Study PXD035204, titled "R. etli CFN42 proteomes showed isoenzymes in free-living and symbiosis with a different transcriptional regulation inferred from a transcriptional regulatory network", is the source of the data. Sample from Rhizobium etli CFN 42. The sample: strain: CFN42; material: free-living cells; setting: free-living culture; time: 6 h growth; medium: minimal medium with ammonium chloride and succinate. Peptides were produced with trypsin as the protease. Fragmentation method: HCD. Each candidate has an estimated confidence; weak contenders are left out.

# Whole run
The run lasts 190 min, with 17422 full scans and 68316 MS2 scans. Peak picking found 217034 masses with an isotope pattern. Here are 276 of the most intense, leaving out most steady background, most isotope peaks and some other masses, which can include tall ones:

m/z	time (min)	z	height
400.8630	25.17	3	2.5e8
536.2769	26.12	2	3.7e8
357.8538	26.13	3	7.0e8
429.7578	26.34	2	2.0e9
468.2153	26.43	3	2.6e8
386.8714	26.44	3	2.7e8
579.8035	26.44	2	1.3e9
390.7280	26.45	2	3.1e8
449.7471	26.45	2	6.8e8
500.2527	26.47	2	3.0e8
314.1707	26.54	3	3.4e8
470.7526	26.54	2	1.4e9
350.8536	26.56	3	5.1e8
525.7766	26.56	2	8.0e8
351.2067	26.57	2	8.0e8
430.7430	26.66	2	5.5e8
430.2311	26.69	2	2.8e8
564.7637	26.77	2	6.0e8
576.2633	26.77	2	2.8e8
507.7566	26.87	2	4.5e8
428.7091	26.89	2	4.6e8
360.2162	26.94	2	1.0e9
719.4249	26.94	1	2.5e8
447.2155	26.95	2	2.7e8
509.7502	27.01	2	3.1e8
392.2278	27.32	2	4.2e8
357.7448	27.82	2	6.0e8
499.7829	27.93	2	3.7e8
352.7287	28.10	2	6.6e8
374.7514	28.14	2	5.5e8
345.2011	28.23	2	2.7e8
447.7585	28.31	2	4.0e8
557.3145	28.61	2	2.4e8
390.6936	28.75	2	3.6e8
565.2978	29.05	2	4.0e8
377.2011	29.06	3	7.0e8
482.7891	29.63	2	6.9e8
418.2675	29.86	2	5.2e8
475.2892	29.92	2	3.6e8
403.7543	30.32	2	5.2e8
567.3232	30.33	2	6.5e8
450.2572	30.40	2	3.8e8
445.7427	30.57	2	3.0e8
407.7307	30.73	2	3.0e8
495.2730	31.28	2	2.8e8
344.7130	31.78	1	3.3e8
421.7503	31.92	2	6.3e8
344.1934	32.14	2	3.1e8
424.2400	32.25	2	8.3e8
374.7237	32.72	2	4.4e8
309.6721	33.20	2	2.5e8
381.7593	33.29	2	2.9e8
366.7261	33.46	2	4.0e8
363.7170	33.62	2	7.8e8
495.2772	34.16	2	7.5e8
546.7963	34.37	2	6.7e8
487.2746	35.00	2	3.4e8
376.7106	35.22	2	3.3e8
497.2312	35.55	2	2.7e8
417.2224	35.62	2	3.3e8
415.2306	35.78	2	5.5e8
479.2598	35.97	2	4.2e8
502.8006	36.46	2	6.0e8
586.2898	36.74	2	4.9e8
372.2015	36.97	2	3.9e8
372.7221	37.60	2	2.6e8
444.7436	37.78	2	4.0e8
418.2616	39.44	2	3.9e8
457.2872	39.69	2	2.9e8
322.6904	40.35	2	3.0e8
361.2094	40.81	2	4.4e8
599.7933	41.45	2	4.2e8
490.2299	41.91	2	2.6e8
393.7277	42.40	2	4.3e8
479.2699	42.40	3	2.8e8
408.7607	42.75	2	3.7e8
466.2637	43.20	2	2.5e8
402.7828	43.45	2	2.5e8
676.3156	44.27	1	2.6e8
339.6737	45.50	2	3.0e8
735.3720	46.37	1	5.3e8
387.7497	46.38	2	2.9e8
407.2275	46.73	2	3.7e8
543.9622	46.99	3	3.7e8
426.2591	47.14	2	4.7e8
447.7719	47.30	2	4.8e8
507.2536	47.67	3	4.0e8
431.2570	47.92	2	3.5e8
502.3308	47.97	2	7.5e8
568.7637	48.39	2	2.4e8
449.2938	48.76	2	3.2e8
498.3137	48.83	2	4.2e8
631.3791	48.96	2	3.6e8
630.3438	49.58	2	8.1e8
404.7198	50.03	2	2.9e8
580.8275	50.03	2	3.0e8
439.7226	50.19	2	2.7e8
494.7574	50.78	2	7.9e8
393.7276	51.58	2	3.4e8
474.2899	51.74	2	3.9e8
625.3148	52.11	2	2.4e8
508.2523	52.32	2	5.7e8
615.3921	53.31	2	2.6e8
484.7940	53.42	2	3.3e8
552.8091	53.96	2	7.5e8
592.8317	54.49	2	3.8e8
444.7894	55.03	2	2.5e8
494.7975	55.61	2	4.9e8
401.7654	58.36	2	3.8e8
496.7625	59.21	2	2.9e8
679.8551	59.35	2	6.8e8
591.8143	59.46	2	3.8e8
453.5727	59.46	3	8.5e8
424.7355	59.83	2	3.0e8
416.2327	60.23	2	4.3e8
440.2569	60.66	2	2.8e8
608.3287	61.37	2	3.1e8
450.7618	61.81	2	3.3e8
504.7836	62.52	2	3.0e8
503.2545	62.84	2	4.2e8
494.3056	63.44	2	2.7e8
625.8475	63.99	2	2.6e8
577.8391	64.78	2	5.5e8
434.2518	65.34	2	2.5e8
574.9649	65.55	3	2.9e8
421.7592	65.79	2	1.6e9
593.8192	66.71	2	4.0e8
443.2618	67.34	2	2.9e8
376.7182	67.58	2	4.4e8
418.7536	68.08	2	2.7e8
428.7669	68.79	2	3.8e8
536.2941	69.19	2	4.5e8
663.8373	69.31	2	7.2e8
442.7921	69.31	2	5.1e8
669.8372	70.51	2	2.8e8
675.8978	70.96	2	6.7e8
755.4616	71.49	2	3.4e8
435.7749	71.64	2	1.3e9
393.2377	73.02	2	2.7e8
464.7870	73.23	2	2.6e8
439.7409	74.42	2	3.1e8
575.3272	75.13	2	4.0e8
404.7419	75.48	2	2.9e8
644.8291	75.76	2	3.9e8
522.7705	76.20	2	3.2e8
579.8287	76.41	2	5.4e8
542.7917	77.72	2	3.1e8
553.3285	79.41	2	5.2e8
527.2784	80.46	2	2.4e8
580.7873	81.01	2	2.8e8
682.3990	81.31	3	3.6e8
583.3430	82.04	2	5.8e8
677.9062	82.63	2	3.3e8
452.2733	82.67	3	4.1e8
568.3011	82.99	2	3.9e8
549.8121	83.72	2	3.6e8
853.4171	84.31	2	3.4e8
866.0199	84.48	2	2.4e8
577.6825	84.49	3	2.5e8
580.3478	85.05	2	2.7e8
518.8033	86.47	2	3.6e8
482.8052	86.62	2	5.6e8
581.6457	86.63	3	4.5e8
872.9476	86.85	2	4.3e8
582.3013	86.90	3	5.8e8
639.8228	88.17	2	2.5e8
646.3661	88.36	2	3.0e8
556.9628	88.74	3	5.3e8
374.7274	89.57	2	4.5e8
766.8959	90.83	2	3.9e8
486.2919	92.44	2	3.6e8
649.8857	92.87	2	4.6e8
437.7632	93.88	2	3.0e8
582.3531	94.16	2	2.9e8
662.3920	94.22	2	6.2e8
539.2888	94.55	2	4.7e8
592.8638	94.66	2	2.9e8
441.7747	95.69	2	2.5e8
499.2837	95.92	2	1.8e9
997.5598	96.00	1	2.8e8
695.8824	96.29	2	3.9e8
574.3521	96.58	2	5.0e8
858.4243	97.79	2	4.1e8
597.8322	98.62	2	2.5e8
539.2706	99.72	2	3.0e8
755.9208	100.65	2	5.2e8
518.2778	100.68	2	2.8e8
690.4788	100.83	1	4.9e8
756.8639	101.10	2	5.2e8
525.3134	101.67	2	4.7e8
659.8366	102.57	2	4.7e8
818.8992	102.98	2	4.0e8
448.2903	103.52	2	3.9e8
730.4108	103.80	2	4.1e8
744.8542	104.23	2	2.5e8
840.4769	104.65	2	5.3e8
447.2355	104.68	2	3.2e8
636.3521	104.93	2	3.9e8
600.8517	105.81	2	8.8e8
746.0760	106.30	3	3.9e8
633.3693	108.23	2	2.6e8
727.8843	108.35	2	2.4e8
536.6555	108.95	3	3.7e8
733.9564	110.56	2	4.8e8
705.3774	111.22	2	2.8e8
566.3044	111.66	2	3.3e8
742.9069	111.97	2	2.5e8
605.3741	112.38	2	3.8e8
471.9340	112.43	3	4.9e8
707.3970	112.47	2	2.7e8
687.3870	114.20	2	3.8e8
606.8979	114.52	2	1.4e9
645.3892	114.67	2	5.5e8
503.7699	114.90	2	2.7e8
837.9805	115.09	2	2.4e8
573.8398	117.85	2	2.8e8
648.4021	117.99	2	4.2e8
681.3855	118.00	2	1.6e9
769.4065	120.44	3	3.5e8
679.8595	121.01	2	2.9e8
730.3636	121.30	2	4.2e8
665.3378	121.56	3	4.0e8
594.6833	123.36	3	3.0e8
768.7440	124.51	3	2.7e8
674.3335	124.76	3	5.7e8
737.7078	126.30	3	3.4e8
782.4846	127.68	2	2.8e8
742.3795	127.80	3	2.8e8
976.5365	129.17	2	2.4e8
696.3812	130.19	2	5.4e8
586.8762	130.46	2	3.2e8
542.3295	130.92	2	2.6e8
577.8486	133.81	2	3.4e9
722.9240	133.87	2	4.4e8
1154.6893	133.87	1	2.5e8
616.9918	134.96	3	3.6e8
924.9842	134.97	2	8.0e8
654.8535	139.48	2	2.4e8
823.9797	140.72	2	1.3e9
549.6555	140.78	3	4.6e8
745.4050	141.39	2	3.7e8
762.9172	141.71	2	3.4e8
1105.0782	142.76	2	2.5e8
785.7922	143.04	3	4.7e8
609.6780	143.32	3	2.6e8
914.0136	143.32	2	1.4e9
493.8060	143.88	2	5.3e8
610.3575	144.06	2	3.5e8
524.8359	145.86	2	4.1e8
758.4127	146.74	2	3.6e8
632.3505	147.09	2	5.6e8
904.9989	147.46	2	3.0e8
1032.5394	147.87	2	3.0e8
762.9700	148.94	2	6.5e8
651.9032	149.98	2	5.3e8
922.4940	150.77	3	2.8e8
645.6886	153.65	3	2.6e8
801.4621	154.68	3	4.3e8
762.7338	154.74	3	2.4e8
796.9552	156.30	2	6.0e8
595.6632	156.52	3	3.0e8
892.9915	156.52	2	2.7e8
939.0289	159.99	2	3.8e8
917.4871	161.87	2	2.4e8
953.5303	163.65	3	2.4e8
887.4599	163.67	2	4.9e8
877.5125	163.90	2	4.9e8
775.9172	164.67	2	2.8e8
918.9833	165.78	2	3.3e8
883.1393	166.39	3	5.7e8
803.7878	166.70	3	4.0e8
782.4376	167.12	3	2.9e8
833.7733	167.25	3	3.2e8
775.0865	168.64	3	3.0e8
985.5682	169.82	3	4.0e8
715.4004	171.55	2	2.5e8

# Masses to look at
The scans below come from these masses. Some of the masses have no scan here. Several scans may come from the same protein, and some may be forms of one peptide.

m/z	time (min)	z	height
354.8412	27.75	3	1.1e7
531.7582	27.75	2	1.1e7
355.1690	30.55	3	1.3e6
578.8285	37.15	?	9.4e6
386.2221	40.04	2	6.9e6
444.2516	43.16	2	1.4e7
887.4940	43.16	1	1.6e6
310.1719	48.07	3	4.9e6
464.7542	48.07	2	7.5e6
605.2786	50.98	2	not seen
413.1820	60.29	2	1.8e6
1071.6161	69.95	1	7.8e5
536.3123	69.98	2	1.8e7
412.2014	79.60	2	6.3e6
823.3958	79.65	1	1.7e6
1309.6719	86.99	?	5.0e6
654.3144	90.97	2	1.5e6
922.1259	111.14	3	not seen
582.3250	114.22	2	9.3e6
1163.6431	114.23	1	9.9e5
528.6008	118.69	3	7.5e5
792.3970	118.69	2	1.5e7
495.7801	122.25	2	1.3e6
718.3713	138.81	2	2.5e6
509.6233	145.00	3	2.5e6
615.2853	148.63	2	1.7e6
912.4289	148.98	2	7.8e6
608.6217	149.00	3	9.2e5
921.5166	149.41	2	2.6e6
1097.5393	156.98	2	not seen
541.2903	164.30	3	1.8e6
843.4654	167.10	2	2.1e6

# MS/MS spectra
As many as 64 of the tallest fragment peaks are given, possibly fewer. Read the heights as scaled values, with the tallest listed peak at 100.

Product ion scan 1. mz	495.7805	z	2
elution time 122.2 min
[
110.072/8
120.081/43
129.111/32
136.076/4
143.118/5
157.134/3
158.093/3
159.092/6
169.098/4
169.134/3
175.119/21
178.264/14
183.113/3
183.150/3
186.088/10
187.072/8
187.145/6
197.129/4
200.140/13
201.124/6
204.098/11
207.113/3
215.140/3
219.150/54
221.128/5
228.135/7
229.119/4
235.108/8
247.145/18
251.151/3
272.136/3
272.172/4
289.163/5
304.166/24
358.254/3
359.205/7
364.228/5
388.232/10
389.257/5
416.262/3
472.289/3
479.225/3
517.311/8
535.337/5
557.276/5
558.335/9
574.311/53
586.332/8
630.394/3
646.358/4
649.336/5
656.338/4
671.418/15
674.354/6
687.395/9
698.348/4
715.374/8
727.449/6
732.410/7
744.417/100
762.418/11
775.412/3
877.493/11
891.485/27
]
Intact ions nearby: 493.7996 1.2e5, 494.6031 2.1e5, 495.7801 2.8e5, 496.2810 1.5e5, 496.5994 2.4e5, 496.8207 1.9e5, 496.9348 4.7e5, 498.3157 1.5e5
Assigned peaks: y1+ (175.119), y2+ (289.163), y3+ (388.232), y4+ (574.311), y5+ (687.395), y6+ (744.417), y7+ (891.485), b2+ (247.145), b3+ (304.166), y1-NH3+ (158.093), y2-NH3+ (272.136), a2+ (219.150), imm(F) (120.081), imm(W) (159.092)
Putative peptide: VFGIWVNR, probability 99%
Protein: Hypothetical conserved protein (RHE_CH00553, Q2KCR5)

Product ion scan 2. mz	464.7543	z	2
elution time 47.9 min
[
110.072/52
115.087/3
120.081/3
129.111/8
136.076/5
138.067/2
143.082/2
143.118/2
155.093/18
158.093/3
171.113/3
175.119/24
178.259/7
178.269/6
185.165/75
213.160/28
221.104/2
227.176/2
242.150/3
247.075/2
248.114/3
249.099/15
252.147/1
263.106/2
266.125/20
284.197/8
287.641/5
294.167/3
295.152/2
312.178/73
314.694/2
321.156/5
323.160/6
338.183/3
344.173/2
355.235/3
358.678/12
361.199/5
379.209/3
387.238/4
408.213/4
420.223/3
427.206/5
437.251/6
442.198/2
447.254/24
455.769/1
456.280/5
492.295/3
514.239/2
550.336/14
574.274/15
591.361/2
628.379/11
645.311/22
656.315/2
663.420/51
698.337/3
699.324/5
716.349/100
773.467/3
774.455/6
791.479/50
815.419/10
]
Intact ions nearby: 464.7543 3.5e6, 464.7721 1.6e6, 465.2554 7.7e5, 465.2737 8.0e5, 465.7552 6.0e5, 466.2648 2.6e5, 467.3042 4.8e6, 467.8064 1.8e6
Assigned peaks: y1+ (175.119), y2+ (312.178), y3+ (427.206), y4+ (574.274), y4++ (287.641), y5+ (645.311), y5++ (323.160), y6+ (716.349), y6++ (358.678), y7+ (815.419), y7++ (408.213), b2+ (213.160), b3+ (284.197), b4+ (355.235), y1-NH3+ (158.093), y2-H2O+ (294.167), y2-NH3+ (295.152), y6-H2O+ (698.337), y6-NH3+ (699.324), a2+ (185.165), int AA-CO (115.087), int AA (143.082), int VA-CO (143.118), int VA (171.113), int VAA (242.150), int FD (263.106), imm(H) (110.072), imm(F) (120.081)
Putative peptide: LVAAFDHR, probability 99%
Protein: NAD-specific glutamate dehydrogenase protein (RHE_CH04105, Q2K2T8)
Probably co-isolated: HQLIVYR, charge 2, m/z 464.77; its peaks: b2+ (266.125), y2+ (338.183), b3+ (379.209), y3+ (437.251), b4+ (492.295), y4+ (550.336), b5+ (591.361), y5+ (663.420), y6+ (791.479)

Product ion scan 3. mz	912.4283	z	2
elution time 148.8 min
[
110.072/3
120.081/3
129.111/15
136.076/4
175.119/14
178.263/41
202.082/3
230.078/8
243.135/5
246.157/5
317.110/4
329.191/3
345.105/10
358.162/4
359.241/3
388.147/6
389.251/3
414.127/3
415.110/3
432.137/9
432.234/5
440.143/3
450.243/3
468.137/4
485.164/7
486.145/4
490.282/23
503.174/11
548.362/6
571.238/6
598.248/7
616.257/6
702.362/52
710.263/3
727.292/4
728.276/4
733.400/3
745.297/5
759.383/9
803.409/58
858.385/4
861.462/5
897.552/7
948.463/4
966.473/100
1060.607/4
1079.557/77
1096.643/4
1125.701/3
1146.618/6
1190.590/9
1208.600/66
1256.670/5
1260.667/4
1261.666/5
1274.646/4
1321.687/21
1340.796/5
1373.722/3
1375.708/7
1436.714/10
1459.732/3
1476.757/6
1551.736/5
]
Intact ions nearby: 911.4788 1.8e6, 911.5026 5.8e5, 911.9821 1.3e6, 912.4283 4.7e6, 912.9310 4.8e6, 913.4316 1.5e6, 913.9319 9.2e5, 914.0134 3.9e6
Assigned peaks: y1+ (175.119), y2+ (246.157), y3+ (359.241), y4+ (490.282), y6+ (702.362), y7+ (803.409), y8+ (966.473), y9+ (1079.557), y10+ (1208.600), y11+ (1321.687), y12+ (1436.714), y13+ (1551.736), b4+ (388.147), b5+ (503.174), b6+ (616.257), b7+ (745.297), b8+ (858.385), y8-H2O+ (948.463), y10-H2O+ (1190.590), b5-H2O+ (485.164), b5-NH3+ (486.145), b6-H2O+ (598.248), b7-H2O+ (727.292), b7-NH3+ (728.276), int SN (202.082), int ND (230.078), int LE (243.135), int SND (317.110), int NDD (345.105), int DLE (358.162), int SNDD (432.137), imm(Y) (136.076)
Putative peptide: ASNDDLELYTPDMLAR, probability 99%
Protein: NAD-specific glutamate dehydrogenase protein (RHE_CH04105, Q2K2T8)

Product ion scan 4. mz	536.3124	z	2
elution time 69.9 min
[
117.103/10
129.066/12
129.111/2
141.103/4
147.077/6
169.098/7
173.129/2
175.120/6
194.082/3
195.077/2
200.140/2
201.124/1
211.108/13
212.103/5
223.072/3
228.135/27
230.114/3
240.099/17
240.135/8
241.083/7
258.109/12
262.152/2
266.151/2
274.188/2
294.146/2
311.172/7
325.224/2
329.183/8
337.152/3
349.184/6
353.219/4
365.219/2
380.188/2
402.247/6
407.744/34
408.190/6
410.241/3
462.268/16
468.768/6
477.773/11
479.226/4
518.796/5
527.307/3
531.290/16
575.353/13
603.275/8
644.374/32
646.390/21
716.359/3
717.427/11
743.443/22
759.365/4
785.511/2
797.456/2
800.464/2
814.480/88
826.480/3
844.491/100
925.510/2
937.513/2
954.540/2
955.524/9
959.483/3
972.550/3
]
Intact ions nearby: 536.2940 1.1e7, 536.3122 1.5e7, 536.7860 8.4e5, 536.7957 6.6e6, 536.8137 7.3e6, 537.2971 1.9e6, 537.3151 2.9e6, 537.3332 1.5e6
Assigned peaks: y1+ (175.120), y2+ (274.188), y3+ (402.247), y4+ (531.290), y4++ (266.151), y5+ (644.374), y6+ (743.443), y7+ (844.491), y8+ (972.550), b2+ (228.135), b3+ (329.183), y7-H2O+ (826.480), y8-H2O+ (954.540), y8-NH3+ (955.524), y8-H2O++ (477.773), b2-NH3+ (211.108), b3-H2O+ (311.172), b4-H2O+ (410.241), a2+ (200.140), p-H2O++ (527.307), int TV-CO (173.129), int TV (201.124), int QT-H2O (212.103), int QT (230.114)
Putative peptide: VQTVLEQVR, probability 99%
Protein: NAD-specific glutamate dehydrogenase protein (RHE_CH04105, Q2K2T8)
Probably co-isolated: EQPAAILSSR, charge 2, m/z 536.29; its peaks: b2+ (258.109), y2+ (262.152), y3+ (349.184), y4+ (462.268), y5+ (575.353), y6+ (646.390), y7+ (717.427), y8+ (814.480)

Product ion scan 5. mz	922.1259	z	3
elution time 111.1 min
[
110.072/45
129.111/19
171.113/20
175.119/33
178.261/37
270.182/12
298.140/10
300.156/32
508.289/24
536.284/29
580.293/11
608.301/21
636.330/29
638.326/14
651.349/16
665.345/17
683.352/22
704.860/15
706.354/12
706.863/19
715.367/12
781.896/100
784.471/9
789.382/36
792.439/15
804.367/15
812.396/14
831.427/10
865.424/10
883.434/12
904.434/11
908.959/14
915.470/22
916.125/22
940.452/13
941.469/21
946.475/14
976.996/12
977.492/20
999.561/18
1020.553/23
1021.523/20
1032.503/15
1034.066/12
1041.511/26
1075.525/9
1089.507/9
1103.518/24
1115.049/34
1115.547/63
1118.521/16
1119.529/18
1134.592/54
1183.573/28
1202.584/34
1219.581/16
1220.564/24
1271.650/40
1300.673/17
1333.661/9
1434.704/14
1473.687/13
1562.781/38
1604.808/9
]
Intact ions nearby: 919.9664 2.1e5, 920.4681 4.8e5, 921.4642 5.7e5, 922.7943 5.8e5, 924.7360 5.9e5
Assigned peaks: y1+ (175.119), y7+ (792.439), y9+ (1020.553), y10+ (1134.592), y11+ (1271.650), y11++ (636.330), y12++ (704.860), y14+ (1562.781), y14++ (781.896), y15++ (831.427), y17++ (941.469), y18++ (976.996), y19++ (1041.511), y20++ (1115.049), y21++ (1183.573), b2+ (171.113), b3+ (300.156), b5+ (536.284), b6+ (683.352), b7+ (812.396), b8+ (883.434), b9+ (940.452), b10+ (1103.518), b11+ (1202.584), y19-H2O++ (1032.503), b6-H2O+ (665.345), b8-H2O+ (865.424), a5+ (508.289), a10+ (1075.525), p-H2O+++ (916.125), imm(H) (110.072), y18++ isotope (977.492), y20++ isotope (1115.547)
Putative peptide: VAEVHFEAGYVPGHHNVESFAQAIR, probability 99%
Protein: Ubiquinone biosynthesis protein (aarF, Q2KDB1)

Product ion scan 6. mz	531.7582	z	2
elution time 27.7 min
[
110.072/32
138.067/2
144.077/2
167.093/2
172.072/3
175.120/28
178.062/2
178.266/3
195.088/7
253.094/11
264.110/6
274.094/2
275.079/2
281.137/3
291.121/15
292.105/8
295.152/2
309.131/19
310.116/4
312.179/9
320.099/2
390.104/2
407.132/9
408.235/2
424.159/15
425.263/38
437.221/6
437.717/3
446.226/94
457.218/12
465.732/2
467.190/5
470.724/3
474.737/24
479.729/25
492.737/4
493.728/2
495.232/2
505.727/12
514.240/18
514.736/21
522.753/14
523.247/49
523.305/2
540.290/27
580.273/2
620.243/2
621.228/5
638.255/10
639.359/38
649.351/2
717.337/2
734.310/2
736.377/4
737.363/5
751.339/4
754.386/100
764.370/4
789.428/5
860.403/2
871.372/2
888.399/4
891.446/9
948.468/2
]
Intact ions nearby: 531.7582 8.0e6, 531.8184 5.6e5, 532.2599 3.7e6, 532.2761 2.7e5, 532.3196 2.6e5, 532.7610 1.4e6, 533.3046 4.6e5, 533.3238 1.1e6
Assigned peaks: y1+ (175.120), y2+ (312.179), y3+ (425.263), y4+ (540.290), y5+ (639.359), y6+ (754.386), y7+ (891.446), y7++ (446.226), y8+ (948.468), y8++ (474.737), b2+ (172.072), b3+ (309.131), b4+ (424.159), b6+ (638.255), b7+ (751.339), b8+ (888.399), y2-NH3+ (295.152), y3-NH3+ (408.235), y6-H2O+ (736.377), y6-NH3+ (737.363), y7-H2O++ (437.221), y7-NH3++ (437.717), y8-H2O++ (465.732), b3-H2O+ (291.121), b3-NH3+ (292.105), b4-NH3+ (407.132), b6-H2O+ (620.243), b6-NH3+ (621.228), b7-NH3+ (734.310), b8-NH3+ (871.372), a2+ (144.077), a3+ (281.137), a8+ (860.403), p-H2O++ (522.753), p-NH3++ (523.247), int GH-CO (167.093), int GH (195.088), int HD (253.094), int GHD (310.116), int HDVD (467.190), imm(H) (110.072)
Putative peptide: NGHDVDLHR, probability 99%
Protein: NAD-specific glutamate dehydrogenase protein (RHE_CH04105, Q2K2T8)

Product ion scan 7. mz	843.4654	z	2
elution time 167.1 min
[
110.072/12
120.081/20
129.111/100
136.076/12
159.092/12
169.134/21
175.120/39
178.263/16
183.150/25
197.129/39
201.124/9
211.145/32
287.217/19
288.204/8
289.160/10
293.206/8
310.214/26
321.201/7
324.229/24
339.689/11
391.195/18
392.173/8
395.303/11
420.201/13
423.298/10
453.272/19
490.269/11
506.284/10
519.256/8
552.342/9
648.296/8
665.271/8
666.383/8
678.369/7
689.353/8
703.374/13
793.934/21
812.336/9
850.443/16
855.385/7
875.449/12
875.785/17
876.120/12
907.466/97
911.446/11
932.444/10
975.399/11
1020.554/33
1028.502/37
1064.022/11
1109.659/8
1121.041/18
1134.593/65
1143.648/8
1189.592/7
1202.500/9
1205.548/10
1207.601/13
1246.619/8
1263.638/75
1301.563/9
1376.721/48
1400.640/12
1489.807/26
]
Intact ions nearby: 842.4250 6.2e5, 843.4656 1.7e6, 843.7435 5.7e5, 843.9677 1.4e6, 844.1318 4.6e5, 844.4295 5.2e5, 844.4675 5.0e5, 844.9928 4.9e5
Assigned peaks: y1+ (175.120), y3+ (391.195), y4+ (490.269), y6+ (703.374), y7+ (850.443), y8+ (907.466), y9+ (1020.554), y10+ (1134.593), y11+ (1263.638), y12+ (1376.721), y13+ (1489.807), y14++ (793.934), b2+ (197.129), b3+ (310.214), b4+ (423.298), b5+ (552.342), b6+ (666.383), y11-NH3+ (1246.619), a2+ (169.134), a4+ (395.303), int PL-CO (183.150), int PL (211.145), int PLL (324.229), int PLLE (453.272), imm(F) (120.081)
Putative peptide: VPLLENLGFNVVSER, probability 99%
Protein: NAD-specific glutamate dehydrogenase protein (RHE_CH04105, Q2K2T8)

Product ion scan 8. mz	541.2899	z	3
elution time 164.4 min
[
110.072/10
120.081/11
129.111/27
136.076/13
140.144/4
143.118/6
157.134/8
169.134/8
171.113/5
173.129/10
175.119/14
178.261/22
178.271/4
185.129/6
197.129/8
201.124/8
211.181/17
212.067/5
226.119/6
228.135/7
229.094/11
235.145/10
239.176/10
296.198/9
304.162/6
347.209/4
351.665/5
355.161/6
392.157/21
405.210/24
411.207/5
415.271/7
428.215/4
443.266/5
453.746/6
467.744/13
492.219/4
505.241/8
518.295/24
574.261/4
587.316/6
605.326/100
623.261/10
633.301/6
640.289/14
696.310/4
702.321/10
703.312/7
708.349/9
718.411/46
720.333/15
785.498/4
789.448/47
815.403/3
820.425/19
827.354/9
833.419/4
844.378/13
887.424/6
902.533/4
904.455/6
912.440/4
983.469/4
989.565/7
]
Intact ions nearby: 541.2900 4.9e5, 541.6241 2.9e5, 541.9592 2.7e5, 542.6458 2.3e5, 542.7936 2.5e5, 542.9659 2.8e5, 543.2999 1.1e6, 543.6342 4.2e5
Assigned peaks: y1+ (175.119), y2+ (304.162), y3+ (405.210), y4+ (518.295), y5+ (605.326), y6+ (718.411), y7+ (789.448), y8+ (902.533), y9+ (989.565), b2+ (229.094), b3+ (392.157), b4+ (505.241), b5+ (633.301), b6+ (720.333), b7+ (833.419), b8+ (904.455), y5-H2O+ (587.316), b2-NH3+ (212.067), b6-H2O+ (702.321), b6-NH3+ (703.312), b7-H2O+ (815.403), b8-NH3+ (887.424), int LA-CO (157.134), int SL-CO (173.129), int LA (185.129), int SL (201.124), imm(Y) (136.076)
Putative peptide: NNYLQSLAISLTER, probability 99%
Protein: NAD-specific glutamate dehydrogenase protein (RHE_CH04105, Q2K2T8)

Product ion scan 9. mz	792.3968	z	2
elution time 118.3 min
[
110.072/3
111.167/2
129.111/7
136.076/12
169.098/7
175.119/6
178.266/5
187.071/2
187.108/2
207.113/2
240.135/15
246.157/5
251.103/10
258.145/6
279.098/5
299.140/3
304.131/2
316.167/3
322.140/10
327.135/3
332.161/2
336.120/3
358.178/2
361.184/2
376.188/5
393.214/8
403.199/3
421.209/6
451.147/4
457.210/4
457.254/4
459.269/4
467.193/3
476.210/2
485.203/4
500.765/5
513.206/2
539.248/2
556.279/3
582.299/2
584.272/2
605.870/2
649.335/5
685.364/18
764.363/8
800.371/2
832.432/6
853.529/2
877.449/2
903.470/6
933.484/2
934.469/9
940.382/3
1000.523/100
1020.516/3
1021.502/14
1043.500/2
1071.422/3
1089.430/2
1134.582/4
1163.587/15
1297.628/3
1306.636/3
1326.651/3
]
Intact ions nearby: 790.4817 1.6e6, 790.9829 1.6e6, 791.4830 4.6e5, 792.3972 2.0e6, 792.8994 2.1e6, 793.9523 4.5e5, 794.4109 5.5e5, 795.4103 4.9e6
Assigned peaks: y1+ (175.119), y2+ (246.157), y5+ (459.269), y7+ (685.364), y8+ (832.432), y9+ (903.470), y10+ (1000.523), y10++ (500.765), y11+ (1163.587), y11++ (582.299), y12+ (1326.651), b2+ (187.108), b3+ (258.145), b4+ (421.209), b5+ (584.272), b2-H2O+ (169.098), b3-H2O+ (240.135), b4-H2O+ (403.199), a4+ (393.214), a5+ (556.279), int EG (187.071), int YY-CO (299.140), int SAY-H2O (304.131), int PAF (316.167), int SAY (322.140), int YY (327.135), int YPA (332.161), int SAYY (485.203), imm(Y) (136.076)
Putative peptide: VSAYYPAFPEGGVAR, probability 99%
Protein: NAD-specific glutamate dehydrogenase protein (RHE_CH04105, Q2K2T8)

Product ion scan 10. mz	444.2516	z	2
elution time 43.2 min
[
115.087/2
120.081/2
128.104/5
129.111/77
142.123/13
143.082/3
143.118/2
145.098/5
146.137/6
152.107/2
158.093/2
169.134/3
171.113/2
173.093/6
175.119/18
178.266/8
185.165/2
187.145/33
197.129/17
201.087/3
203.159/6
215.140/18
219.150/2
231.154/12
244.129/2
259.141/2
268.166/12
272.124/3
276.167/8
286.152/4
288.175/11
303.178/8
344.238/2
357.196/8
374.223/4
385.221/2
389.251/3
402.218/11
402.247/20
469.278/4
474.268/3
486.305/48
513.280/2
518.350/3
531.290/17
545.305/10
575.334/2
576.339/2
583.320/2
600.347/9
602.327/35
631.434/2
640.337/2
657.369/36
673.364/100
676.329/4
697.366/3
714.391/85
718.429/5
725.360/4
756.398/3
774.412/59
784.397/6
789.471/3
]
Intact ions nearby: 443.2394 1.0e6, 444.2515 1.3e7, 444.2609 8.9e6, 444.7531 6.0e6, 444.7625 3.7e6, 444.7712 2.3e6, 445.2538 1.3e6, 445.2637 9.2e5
Assigned peaks: y1+ (175.119), y3+ (303.178), y4+ (402.247), y5+ (531.290), y6+ (602.327), y7+ (673.364), y8+ (774.412), b2+ (215.140), y1-NH3+ (158.093), y3-NH3+ (286.152), y4-NH3+ (385.221), y5-H2O+ (513.280), y8-H2O+ (756.398), b2-H2O+ (197.129), b3-H2O+ (268.166), a2+ (187.145), int AA-CO (115.087), int AA (143.082), int TA-CO (145.098), int TA (173.093), int AE (201.087), int TAA (244.129), int AAE (272.124)
Putative peptide: ITAAEVGAR, probability 99%
Protein: NAD-specific glutamate dehydrogenase protein (RHE_CH04105, Q2K2T8)

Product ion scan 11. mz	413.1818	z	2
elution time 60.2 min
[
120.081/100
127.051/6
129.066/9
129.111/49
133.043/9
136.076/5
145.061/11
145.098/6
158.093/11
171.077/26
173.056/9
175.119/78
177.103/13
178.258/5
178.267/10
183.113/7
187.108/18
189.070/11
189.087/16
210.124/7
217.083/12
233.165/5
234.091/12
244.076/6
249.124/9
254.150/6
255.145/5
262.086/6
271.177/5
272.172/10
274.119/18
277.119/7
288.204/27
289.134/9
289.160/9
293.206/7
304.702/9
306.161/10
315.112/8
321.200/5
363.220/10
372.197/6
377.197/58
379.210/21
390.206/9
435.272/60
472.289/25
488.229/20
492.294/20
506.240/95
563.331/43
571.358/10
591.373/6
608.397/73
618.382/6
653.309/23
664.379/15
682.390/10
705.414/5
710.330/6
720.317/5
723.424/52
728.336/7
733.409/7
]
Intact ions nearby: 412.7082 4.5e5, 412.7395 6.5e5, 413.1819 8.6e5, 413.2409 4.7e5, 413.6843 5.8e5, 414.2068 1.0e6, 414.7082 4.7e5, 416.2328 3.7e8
Assigned peaks: y1+ (175.119), y2+ (306.161), y3+ (377.197), y4+ (506.240), y5+ (653.309), y6+ (710.330), b2+ (173.056), y1-NH3+ (158.093), y2-NH3+ (289.134), y4-H2O+ (488.229), a2+ (145.061), imm(F) (120.081)
Putative peptide: DGFEAMR, probability 99%
Protein: L-threonine 3-dehydrogenase (tdh, Q2K618)
Probably co-isolated: C(cam)TALGFR, charge 2, m/z 412.71; its peaks: b2+ (262.086), y3+ (379.210), y4+ (492.294), y5+ (563.331), y6+ (664.379)

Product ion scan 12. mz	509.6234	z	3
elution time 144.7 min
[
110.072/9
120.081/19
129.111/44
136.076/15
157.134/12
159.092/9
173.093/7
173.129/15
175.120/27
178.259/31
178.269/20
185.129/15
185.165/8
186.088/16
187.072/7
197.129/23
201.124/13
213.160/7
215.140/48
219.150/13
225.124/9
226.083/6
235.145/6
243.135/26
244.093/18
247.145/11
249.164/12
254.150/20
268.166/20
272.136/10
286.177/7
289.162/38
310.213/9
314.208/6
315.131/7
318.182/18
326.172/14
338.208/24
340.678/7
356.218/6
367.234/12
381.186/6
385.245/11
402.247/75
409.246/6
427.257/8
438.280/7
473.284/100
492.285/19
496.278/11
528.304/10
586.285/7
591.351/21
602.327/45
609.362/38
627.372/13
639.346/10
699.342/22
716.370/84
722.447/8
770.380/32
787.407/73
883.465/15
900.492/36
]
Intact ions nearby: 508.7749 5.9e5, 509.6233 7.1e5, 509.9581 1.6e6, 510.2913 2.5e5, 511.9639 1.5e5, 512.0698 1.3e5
Assigned peaks: y1+ (175.120), y2+ (289.162), y3+ (402.247), y4+ (473.284), y5+ (602.327), y6+ (716.370), y7+ (787.407), y8+ (900.492), b2+ (243.135), b3+ (356.218), b4+ (427.257), b5+ (528.304), b6+ (627.372), y2-NH3+ (272.136), y6-NH3+ (699.342), y7-NH3+ (770.380), y8-NH3+ (883.465), b2-H2O+ (225.124), b3-H2O+ (338.208), b4-H2O+ (409.246), b6-H2O+ (609.362), b7-H2O+ (722.447), a2+ (215.140), int IA-CO (157.134), int AT (173.093), int TV-CO (173.129), int IA (185.129), int VL-CO (185.165), int AN (186.088), int TV (201.124), int VL (213.160), int NE-H2O (226.083), int NE (244.093), int IAT-H2O (268.166), int IAT (286.177), int TVL (314.208), int ANE (315.131), int IATV (385.245)
Putative peptide: EIIATVLANEAINR, probability 99%
Protein: NAD-specific glutamate dehydrogenase protein (RHE_CH04105, Q2K2T8)

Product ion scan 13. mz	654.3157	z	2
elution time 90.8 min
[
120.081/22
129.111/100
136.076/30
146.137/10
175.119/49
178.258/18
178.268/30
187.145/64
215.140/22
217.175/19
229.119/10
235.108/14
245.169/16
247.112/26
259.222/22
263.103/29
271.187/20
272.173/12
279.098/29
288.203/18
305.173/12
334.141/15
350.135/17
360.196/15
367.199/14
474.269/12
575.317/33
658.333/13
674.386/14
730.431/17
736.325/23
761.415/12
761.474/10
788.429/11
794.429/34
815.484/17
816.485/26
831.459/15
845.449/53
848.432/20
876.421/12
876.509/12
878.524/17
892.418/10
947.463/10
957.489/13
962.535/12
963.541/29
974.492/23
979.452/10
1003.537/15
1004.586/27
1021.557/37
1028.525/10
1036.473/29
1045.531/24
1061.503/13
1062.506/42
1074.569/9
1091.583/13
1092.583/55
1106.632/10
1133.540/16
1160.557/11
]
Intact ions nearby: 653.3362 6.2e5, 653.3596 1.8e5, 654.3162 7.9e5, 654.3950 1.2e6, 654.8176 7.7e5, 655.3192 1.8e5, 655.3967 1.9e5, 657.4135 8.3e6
Assigned peaks: y1+ (175.119), y2+ (288.203), y4+ (474.269), y5+ (575.317), y6+ (674.386), y7+ (788.429), y8+ (845.449), y9+ (974.492), y10+ (1045.531), y11+ (1160.557), b2+ (263.103), b3+ (334.141), a2+ (235.108), imm(F) (120.081)
Putative peptide: FDAEGNVTGELR, probability 99%
Protein: NAD-specific glutamate dehydrogenase protein (RHE_CH04105, Q2K2T8)

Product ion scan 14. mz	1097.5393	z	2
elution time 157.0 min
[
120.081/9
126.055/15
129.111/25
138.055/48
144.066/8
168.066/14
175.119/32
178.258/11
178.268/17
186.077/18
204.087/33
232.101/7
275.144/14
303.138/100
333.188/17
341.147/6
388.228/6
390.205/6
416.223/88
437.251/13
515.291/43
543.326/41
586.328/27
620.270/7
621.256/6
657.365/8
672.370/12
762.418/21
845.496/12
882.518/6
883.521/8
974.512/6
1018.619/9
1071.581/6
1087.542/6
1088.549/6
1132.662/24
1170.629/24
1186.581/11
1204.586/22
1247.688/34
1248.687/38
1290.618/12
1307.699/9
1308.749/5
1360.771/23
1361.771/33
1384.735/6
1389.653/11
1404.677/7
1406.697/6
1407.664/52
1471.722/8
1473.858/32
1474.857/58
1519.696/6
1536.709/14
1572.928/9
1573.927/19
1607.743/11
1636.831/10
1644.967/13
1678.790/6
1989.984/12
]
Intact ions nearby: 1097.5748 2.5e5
Assigned peaks: y1+ (175.119), y11+ (1071.581), y15-CH4SO+ (1471.722), imm(F) (120.081)
Putative peptide: GGPSFIVAM(ox)MDATAASAPEVVR as its M+1 isotope, probability 20%; else LLDNKM(ox)TEMELARSWSPR as its M+1 isotope, probability 20%; else GGPSFIVAMM(ox)DATAASAPEVVR as its M+1 isotope, probability 15%
Protein: NAD-specific glutamate dehydrogenase protein (RHE_CH04105, Q2K2T8), if the peptide is right

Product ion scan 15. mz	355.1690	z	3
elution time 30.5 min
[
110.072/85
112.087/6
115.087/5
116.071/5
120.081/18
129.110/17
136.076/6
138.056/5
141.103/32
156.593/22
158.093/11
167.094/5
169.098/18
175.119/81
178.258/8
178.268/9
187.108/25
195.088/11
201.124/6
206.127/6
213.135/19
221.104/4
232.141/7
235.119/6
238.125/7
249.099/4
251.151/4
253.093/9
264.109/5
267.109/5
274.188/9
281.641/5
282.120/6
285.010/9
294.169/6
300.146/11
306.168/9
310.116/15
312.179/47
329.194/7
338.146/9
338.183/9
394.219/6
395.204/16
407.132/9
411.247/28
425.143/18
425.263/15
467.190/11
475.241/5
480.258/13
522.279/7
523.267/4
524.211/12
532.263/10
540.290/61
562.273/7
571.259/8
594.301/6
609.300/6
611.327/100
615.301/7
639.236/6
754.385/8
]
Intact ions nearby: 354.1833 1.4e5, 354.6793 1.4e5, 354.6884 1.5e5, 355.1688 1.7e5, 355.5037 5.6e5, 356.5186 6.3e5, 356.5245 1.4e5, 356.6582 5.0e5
Compared with scan 6, the neutral mass is about 0.98 Da heavier. Recurring here: that scan's y1+, y2+, y3+, y4+ and y6+. Shifted by that mass: that scan's b3+ to 310.116, b4+ to 425.143, b6+ to 639.236.
Assigned peaks: y1+ (175.119), y2+ (312.179), y2++ (156.593), y3+ (425.263), y3++ (213.135), y4+ (540.290), y6+ (754.385), b3+ (310.116), b4+ (425.143), b5+ (524.211), b6+ (639.236), y1-NH3+ (158.093), y2-H2O+ (294.169), y4-H2O+ (522.279), y4-NH3+ (523.267), b4-H2O+ (407.132), a3+ (282.120), int GH-CO (167.094), int GH (195.088), int LH (251.151), int HD (253.093), int HDVD (467.190), imm(H) (110.072), imm(R-NH3) (112.087)
Putative peptide: N(deam)GHDVDLHR, probability 98%
Protein: NAD-specific glutamate dehydrogenase protein (RHE_CH04105, Q2K2T8)

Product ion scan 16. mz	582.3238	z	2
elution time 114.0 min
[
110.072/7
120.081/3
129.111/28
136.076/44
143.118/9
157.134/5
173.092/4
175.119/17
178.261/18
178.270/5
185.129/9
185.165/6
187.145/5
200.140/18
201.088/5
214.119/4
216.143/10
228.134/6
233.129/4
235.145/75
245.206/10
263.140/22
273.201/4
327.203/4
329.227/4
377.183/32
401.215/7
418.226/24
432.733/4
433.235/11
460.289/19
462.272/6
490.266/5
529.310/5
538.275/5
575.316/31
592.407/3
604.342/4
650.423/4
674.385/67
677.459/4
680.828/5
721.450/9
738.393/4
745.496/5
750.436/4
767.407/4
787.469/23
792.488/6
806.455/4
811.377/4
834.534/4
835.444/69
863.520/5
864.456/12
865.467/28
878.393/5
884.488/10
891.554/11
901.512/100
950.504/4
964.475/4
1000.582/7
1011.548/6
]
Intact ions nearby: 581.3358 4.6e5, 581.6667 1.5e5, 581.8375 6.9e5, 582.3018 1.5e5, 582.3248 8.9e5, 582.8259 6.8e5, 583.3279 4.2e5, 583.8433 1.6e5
Assigned peaks: y1+ (175.119), y4+ (460.289), y5+ (575.316), y6+ (674.385), y7+ (787.469), y8+ (901.512), y9+ (1000.582), b2+ (263.140), b3+ (377.183), b4+ (490.266), y8-NH3+ (884.488), a2+ (235.145), a4+ (462.272), int AT (173.092), int NI-CO (200.140), int VN (214.119), int NI (228.134), int VNI (327.203), imm(Y) (136.076)
Putative peptide: YVNIVDATLR, probability 99%
Protein: NAD-specific glutamate dehydrogenase protein (RHE_CH04105, Q2K2T8)

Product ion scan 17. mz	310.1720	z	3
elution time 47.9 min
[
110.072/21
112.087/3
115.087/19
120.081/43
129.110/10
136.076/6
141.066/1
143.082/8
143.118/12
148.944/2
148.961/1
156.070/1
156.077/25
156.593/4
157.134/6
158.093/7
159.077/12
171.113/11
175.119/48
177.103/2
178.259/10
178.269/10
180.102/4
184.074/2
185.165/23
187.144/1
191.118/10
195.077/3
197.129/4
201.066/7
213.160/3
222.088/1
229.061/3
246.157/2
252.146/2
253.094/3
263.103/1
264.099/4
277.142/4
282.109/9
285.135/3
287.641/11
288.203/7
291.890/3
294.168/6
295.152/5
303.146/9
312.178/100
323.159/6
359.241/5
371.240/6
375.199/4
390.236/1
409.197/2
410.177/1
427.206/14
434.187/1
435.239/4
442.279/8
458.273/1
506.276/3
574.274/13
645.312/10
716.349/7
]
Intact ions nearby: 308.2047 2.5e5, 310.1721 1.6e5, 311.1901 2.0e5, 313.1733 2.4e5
Same neutral mass as scan 2, in a different charge state and at about the same time. Recurring here: that scan's y1+, y2+, y3+, y4+, y4++, y5+, y5++ and y6+.
Assigned peaks: y1+ (175.119), y2+ (312.178), y2++ (156.593), y3+ (427.206), y4+ (574.274), y4++ (287.641), y5+ (645.312), y5++ (323.159), y6+ (716.349), b2+ (213.160), y1-NH3+ (158.093), y2-H2O+ (294.168), y2-NH3+ (295.152), y3-H2O+ (409.197), y3-NH3+ (410.177), a2+ (185.165), int AA-CO (115.087), int AA (143.082), int VA-CO (143.118), int VA (171.113), int DH (253.094), int FD (263.103), imm(H) (110.072), imm(R-NH3) (112.087), imm(F) (120.081)
Putative peptide: LVAAFDHR, probability 99%
Protein: NAD-specific glutamate dehydrogenase protein (RHE_CH04105, Q2K2T8)

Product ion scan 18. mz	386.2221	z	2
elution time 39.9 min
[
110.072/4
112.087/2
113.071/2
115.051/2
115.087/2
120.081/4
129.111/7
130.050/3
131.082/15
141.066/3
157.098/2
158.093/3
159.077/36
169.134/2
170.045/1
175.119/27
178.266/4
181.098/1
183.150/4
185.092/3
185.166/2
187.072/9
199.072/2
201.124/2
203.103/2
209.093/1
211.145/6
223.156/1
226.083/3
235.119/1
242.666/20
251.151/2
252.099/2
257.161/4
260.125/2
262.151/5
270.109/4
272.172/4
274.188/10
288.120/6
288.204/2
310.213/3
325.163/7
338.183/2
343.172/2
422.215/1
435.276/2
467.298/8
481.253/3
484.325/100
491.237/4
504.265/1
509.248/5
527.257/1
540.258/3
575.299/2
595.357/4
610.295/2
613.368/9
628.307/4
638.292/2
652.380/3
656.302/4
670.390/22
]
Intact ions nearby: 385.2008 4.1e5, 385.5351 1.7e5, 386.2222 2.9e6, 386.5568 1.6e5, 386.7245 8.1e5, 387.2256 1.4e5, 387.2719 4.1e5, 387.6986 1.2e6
Assigned peaks: y1+ (175.119), y2+ (274.188), y4+ (484.325), y4++ (242.666), y5+ (613.368), y6+ (670.390), b2+ (159.077), b3+ (288.120), y1-NH3+ (158.093), y2-NH3+ (257.161), y4-NH3+ (467.298), y5-H2O+ (595.357), y6-H2O+ (652.380), b2-H2O+ (141.066), b3-H2O+ (270.109), a2+ (131.082), a3+ (260.125), int PL-CO (183.150), int GE (187.072), int PL (211.145), int PLV (310.213), imm(R-NH3) (112.087)
Putative peptide: TGEPLVR, probability 98%
Protein: NAD-specific glutamate dehydrogenase protein (RHE_CH04105, Q2K2T8)

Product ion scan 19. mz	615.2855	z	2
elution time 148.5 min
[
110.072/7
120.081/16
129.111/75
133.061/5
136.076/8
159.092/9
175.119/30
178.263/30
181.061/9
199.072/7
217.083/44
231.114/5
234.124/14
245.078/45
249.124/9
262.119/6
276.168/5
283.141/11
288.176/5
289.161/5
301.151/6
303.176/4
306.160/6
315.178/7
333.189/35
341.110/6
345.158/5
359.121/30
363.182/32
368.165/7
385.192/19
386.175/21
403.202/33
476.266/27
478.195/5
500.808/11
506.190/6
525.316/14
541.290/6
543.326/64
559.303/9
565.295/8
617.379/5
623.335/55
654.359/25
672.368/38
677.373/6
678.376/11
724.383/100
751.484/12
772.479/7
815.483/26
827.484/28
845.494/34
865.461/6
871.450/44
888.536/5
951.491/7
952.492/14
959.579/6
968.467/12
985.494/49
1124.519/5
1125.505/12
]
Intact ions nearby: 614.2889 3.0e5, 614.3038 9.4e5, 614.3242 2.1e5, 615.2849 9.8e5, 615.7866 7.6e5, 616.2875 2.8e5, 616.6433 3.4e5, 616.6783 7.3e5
Assigned peaks: y1+ (175.119), y2+ (306.160), y3+ (363.182), y4+ (476.266), y5+ (623.335), y6+ (724.383), y7+ (871.450), y8+ (985.494), b2+ (245.078), b3+ (359.121), b4+ (506.190), y8-NH3+ (968.467), b3-H2O+ (341.110), a2+ (217.083), a4+ (478.195), int FT-H2O (231.114), int NF-CO (234.124), int FT (249.124), int NF (262.119), imm(F) (120.081)
Putative peptide: DENFTFLGMR, probability 99%
Protein: NAD-specific glutamate dehydrogenase protein (RHE_CH04105, Q2K2T8)

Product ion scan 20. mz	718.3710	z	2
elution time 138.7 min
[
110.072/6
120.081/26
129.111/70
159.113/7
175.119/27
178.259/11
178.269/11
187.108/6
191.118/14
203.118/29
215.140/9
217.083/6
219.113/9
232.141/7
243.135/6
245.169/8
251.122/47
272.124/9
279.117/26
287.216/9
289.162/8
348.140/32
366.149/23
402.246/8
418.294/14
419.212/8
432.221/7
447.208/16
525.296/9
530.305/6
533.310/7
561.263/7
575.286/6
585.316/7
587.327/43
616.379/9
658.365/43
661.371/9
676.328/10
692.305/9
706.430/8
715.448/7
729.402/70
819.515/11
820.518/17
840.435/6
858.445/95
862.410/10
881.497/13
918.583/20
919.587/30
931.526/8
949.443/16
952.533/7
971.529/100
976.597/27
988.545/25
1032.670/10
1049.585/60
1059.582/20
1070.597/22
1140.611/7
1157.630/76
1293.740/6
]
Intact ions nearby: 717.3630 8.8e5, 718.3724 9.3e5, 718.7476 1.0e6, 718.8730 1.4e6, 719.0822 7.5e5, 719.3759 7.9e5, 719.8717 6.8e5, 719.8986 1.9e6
Assigned peaks: y1+ (175.119), y2+ (289.162), y3+ (402.246), y4+ (530.305), y5+ (587.327), y6+ (658.365), y7+ (729.402), y8+ (858.445), y9+ (971.529), y10+ (1070.597), y11+ (1157.630), b2+ (279.117), b3+ (366.149), y8-H2O+ (840.435), y11-NH3+ (1140.611), b3-H2O+ (348.140), b4-H2O+ (447.208), a2+ (251.122), int SV-CO (159.113), int SV (187.108), int LE-CO (215.140), int LE (243.135), int EAA (272.124), imm(F) (120.081)
Putative peptide: FMSVLEAAGQLNR, probability 99%
Protein: NAD-specific glutamate dehydrogenase protein (RHE_CH04105, Q2K2T8)

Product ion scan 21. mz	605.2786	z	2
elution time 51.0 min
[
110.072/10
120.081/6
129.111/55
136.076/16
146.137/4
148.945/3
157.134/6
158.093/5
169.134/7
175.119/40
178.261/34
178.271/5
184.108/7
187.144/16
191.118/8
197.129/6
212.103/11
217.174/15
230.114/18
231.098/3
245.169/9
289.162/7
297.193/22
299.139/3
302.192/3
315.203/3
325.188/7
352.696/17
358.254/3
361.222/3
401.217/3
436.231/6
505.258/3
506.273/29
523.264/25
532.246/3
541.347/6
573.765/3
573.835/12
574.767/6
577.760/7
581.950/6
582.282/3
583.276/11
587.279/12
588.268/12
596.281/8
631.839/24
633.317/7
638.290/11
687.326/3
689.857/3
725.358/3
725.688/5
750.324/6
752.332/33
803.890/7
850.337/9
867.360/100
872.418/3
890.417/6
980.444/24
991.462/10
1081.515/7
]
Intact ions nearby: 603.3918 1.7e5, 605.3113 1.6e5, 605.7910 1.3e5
Assigned peaks: y1+ (175.119), y2+ (289.162), y3+ (436.231), y4+ (523.264), y5+ (638.290), y6+ (752.332), y7+ (867.360), y8+ (980.444), b3+ (230.114), y1-NH3+ (158.093), y7-NH3+ (850.337), y9-H2O++ (532.246), b3-H2O+ (212.103), b4-H2O+ (325.188), imm(F) (120.081)
Putative peptide: AGTIDNDSFNR, probability 99%
Protein: NAD-specific glutamate dehydrogenase protein (RHE_CH04105, Q2K2T8)

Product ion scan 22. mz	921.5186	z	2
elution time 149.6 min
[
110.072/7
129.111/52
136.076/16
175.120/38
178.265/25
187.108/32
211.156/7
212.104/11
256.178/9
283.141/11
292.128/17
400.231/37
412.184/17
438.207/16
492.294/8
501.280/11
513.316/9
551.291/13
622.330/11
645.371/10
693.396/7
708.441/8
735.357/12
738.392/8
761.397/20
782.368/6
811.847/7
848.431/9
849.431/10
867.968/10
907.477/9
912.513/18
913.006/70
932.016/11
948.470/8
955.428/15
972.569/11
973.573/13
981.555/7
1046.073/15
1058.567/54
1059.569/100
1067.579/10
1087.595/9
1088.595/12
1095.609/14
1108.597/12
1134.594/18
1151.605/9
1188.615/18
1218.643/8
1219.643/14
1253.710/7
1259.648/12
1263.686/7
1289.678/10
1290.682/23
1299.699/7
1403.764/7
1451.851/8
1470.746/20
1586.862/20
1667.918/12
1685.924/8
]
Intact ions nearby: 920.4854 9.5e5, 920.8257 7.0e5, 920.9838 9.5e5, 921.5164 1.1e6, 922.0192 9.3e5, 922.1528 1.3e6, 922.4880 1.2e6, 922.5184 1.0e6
Against scan 7, this peptide measures about 156.11 Da heavier. Shared peaks include that scan's y1+, y8+ and y10+. Moved by the same mass: that scan's b5+ to 708.441 (b6+ here).
Assigned peaks: y1+ (175.120), y8+ (907.477), y10+ (1134.594), y14+ (1586.862), y15+ (1685.924), b2+ (256.178), b6+ (708.441), b11+ (1253.710), b13+ (1451.851), b15+ (1667.918), p-H2O++ (912.513), p-NH3++ (913.006)
Putative peptide: RVPLLENLGFNVVSER, probability 90%
Protein: NAD-specific glutamate dehydrogenase protein (RHE_CH04105, Q2K2T8)
Probably co-isolated: AALDPNAEPLSPGDFIGR, charge 2, m/z 920.47; its peaks: y4+ (492.294), y7+ (761.397), b8+ (782.368), y8+ (848.431), y10+ (1058.567)

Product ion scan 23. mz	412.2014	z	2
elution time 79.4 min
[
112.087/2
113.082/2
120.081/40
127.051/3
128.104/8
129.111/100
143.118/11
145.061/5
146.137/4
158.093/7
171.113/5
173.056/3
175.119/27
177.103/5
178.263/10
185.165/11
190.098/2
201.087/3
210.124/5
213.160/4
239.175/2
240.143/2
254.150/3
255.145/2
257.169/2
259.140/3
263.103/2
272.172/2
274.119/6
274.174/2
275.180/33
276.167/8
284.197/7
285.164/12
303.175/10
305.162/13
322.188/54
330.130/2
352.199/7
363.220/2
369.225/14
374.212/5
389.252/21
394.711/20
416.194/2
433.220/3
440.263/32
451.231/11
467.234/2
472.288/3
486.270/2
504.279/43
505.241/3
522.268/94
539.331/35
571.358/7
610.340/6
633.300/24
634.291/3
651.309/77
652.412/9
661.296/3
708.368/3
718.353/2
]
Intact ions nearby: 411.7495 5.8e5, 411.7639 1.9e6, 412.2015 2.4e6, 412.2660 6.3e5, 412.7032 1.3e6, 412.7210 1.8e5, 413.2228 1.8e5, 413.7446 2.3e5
Assigned peaks: y1+ (175.119), y2+ (276.167), y3+ (389.252), y4+ (504.279), y6+ (708.368), b2+ (173.056), y1-NH3+ (158.093), y2-NH3+ (259.140), y4-H2O+ (486.270), a2+ (145.061), imm(R-NH3) (112.087), imm(F) (120.081)
Putative peptide: DGFDLTR, probability 99%
Protein: NAD-specific glutamate dehydrogenase protein (RHE_CH04105, Q2K2T8)

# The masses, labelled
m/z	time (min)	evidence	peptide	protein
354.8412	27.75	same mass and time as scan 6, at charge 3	NGHDVDLHR	NAD-specific glutamate dehydrogenase protein (Q2K2T8)
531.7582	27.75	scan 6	NGHDVDLHR	NAD-specific glutamate dehydrogenase protein (Q2K2T8)
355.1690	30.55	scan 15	N(deam)GHDVDLHR	NAD-specific glutamate dehydrogenase protein (Q2K2T8)
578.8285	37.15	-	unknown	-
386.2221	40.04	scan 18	TGEPLVR	NAD-specific glutamate dehydrogenase protein (Q2K2T8)
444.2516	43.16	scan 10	ITAAEVGAR	NAD-specific glutamate dehydrogenase protein (Q2K2T8)
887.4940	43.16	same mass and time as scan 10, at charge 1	ITAAEVGAR	NAD-specific glutamate dehydrogenase protein (Q2K2T8)
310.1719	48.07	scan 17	LVAAFDHR	NAD-specific glutamate dehydrogenase protein (Q2K2T8)
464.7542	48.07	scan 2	LVAAFDHR	NAD-specific glutamate dehydrogenase protein (Q2K2T8)
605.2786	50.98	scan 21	AGTIDNDSFNR	NAD-specific glutamate dehydrogenase protein (Q2K2T8)
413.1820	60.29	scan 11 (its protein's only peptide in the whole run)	DGFEAMR	tdh (rests on one peptide)
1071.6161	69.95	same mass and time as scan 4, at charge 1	VQTVLEQVR	NAD-specific glutamate dehydrogenase protein (Q2K2T8)
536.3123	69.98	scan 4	VQTVLEQVR	NAD-specific glutamate dehydrogenase protein (Q2K2T8)
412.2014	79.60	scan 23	DGFDLTR	NAD-specific glutamate dehydrogenase protein (Q2K2T8)
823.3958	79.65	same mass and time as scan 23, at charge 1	DGFDLTR	NAD-specific glutamate dehydrogenase protein (Q2K2T8)
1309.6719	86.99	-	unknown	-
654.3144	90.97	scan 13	FDAEGNVTGELR	NAD-specific glutamate dehydrogenase protein (Q2K2T8)
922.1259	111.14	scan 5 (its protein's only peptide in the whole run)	VAEVHFEAGYVPGHHNVESFAQAIR	aarF (rests on one peptide)
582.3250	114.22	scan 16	YVNIVDATLR	NAD-specific glutamate dehydrogenase protein (Q2K2T8)
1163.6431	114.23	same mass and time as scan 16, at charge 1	YVNIVDATLR	NAD-specific glutamate dehydrogenase protein (Q2K2T8)
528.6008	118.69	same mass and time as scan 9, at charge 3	VSAYYPAFPEGGVAR	NAD-specific glutamate dehydrogenase protein (Q2K2T8)
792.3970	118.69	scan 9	VSAYYPAFPEGGVAR	NAD-specific glutamate dehydrogenase protein (Q2K2T8)
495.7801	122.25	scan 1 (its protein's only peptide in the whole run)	VFGIWVNR	Hypothetical conserved protein (Q2KCR5) (rests on one peptide)
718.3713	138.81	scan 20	FMSVLEAAGQLNR	NAD-specific glutamate dehydrogenase protein (Q2K2T8)
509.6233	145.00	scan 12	EIIATVLANEAINR	NAD-specific glutamate dehydrogenase protein (Q2K2T8)
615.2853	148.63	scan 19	DENFTFLGMR	NAD-specific glutamate dehydrogenase protein (Q2K2T8)
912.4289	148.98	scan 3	ASNDDLELYTPDMLAR	NAD-specific glutamate dehydrogenase protein (Q2K2T8)
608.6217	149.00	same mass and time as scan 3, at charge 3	ASNDDLELYTPDMLAR	NAD-specific glutamate dehydrogenase protein (Q2K2T8)
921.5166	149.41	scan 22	RVPLLENLGFNVVSER	NAD-specific glutamate dehydrogenase protein (Q2K2T8)
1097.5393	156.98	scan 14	GGPSFIVAM(ox)MDATAASAPEVVR as its M+1 isotope (only a guess)	NAD-specific glutamate dehydrogenase protein (Q2K2T8), if the peptide is right
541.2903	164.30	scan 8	NNYLQSLAISLTER	NAD-specific glutamate dehydrogenase protein (Q2K2T8)
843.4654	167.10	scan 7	VPLLENLGFNVVSER	NAD-specific glutamate dehydrogenase protein (Q2K2T8)

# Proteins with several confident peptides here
- Scans 2, 3, 4, 6, 7, 8, 9, 10, 12, 13, 15, 16, 17, 18, 19, 20, 21, 22 and 23: 17 peptides of NAD-specific glutamate dehydrogenase protein (RHE_CH04105, Q2K2T8). These scans cover residues 37-52, 167-175, 219-228, 308-319, 442-456, 564-579, 606-614, 628-638, 733-742, 989-996, 1109-1117, 1198-1211, 1223-1235, 1315-1328, 1357-1363 and 1473-1479 of its 1591 residues. Scan 14 may belong here too.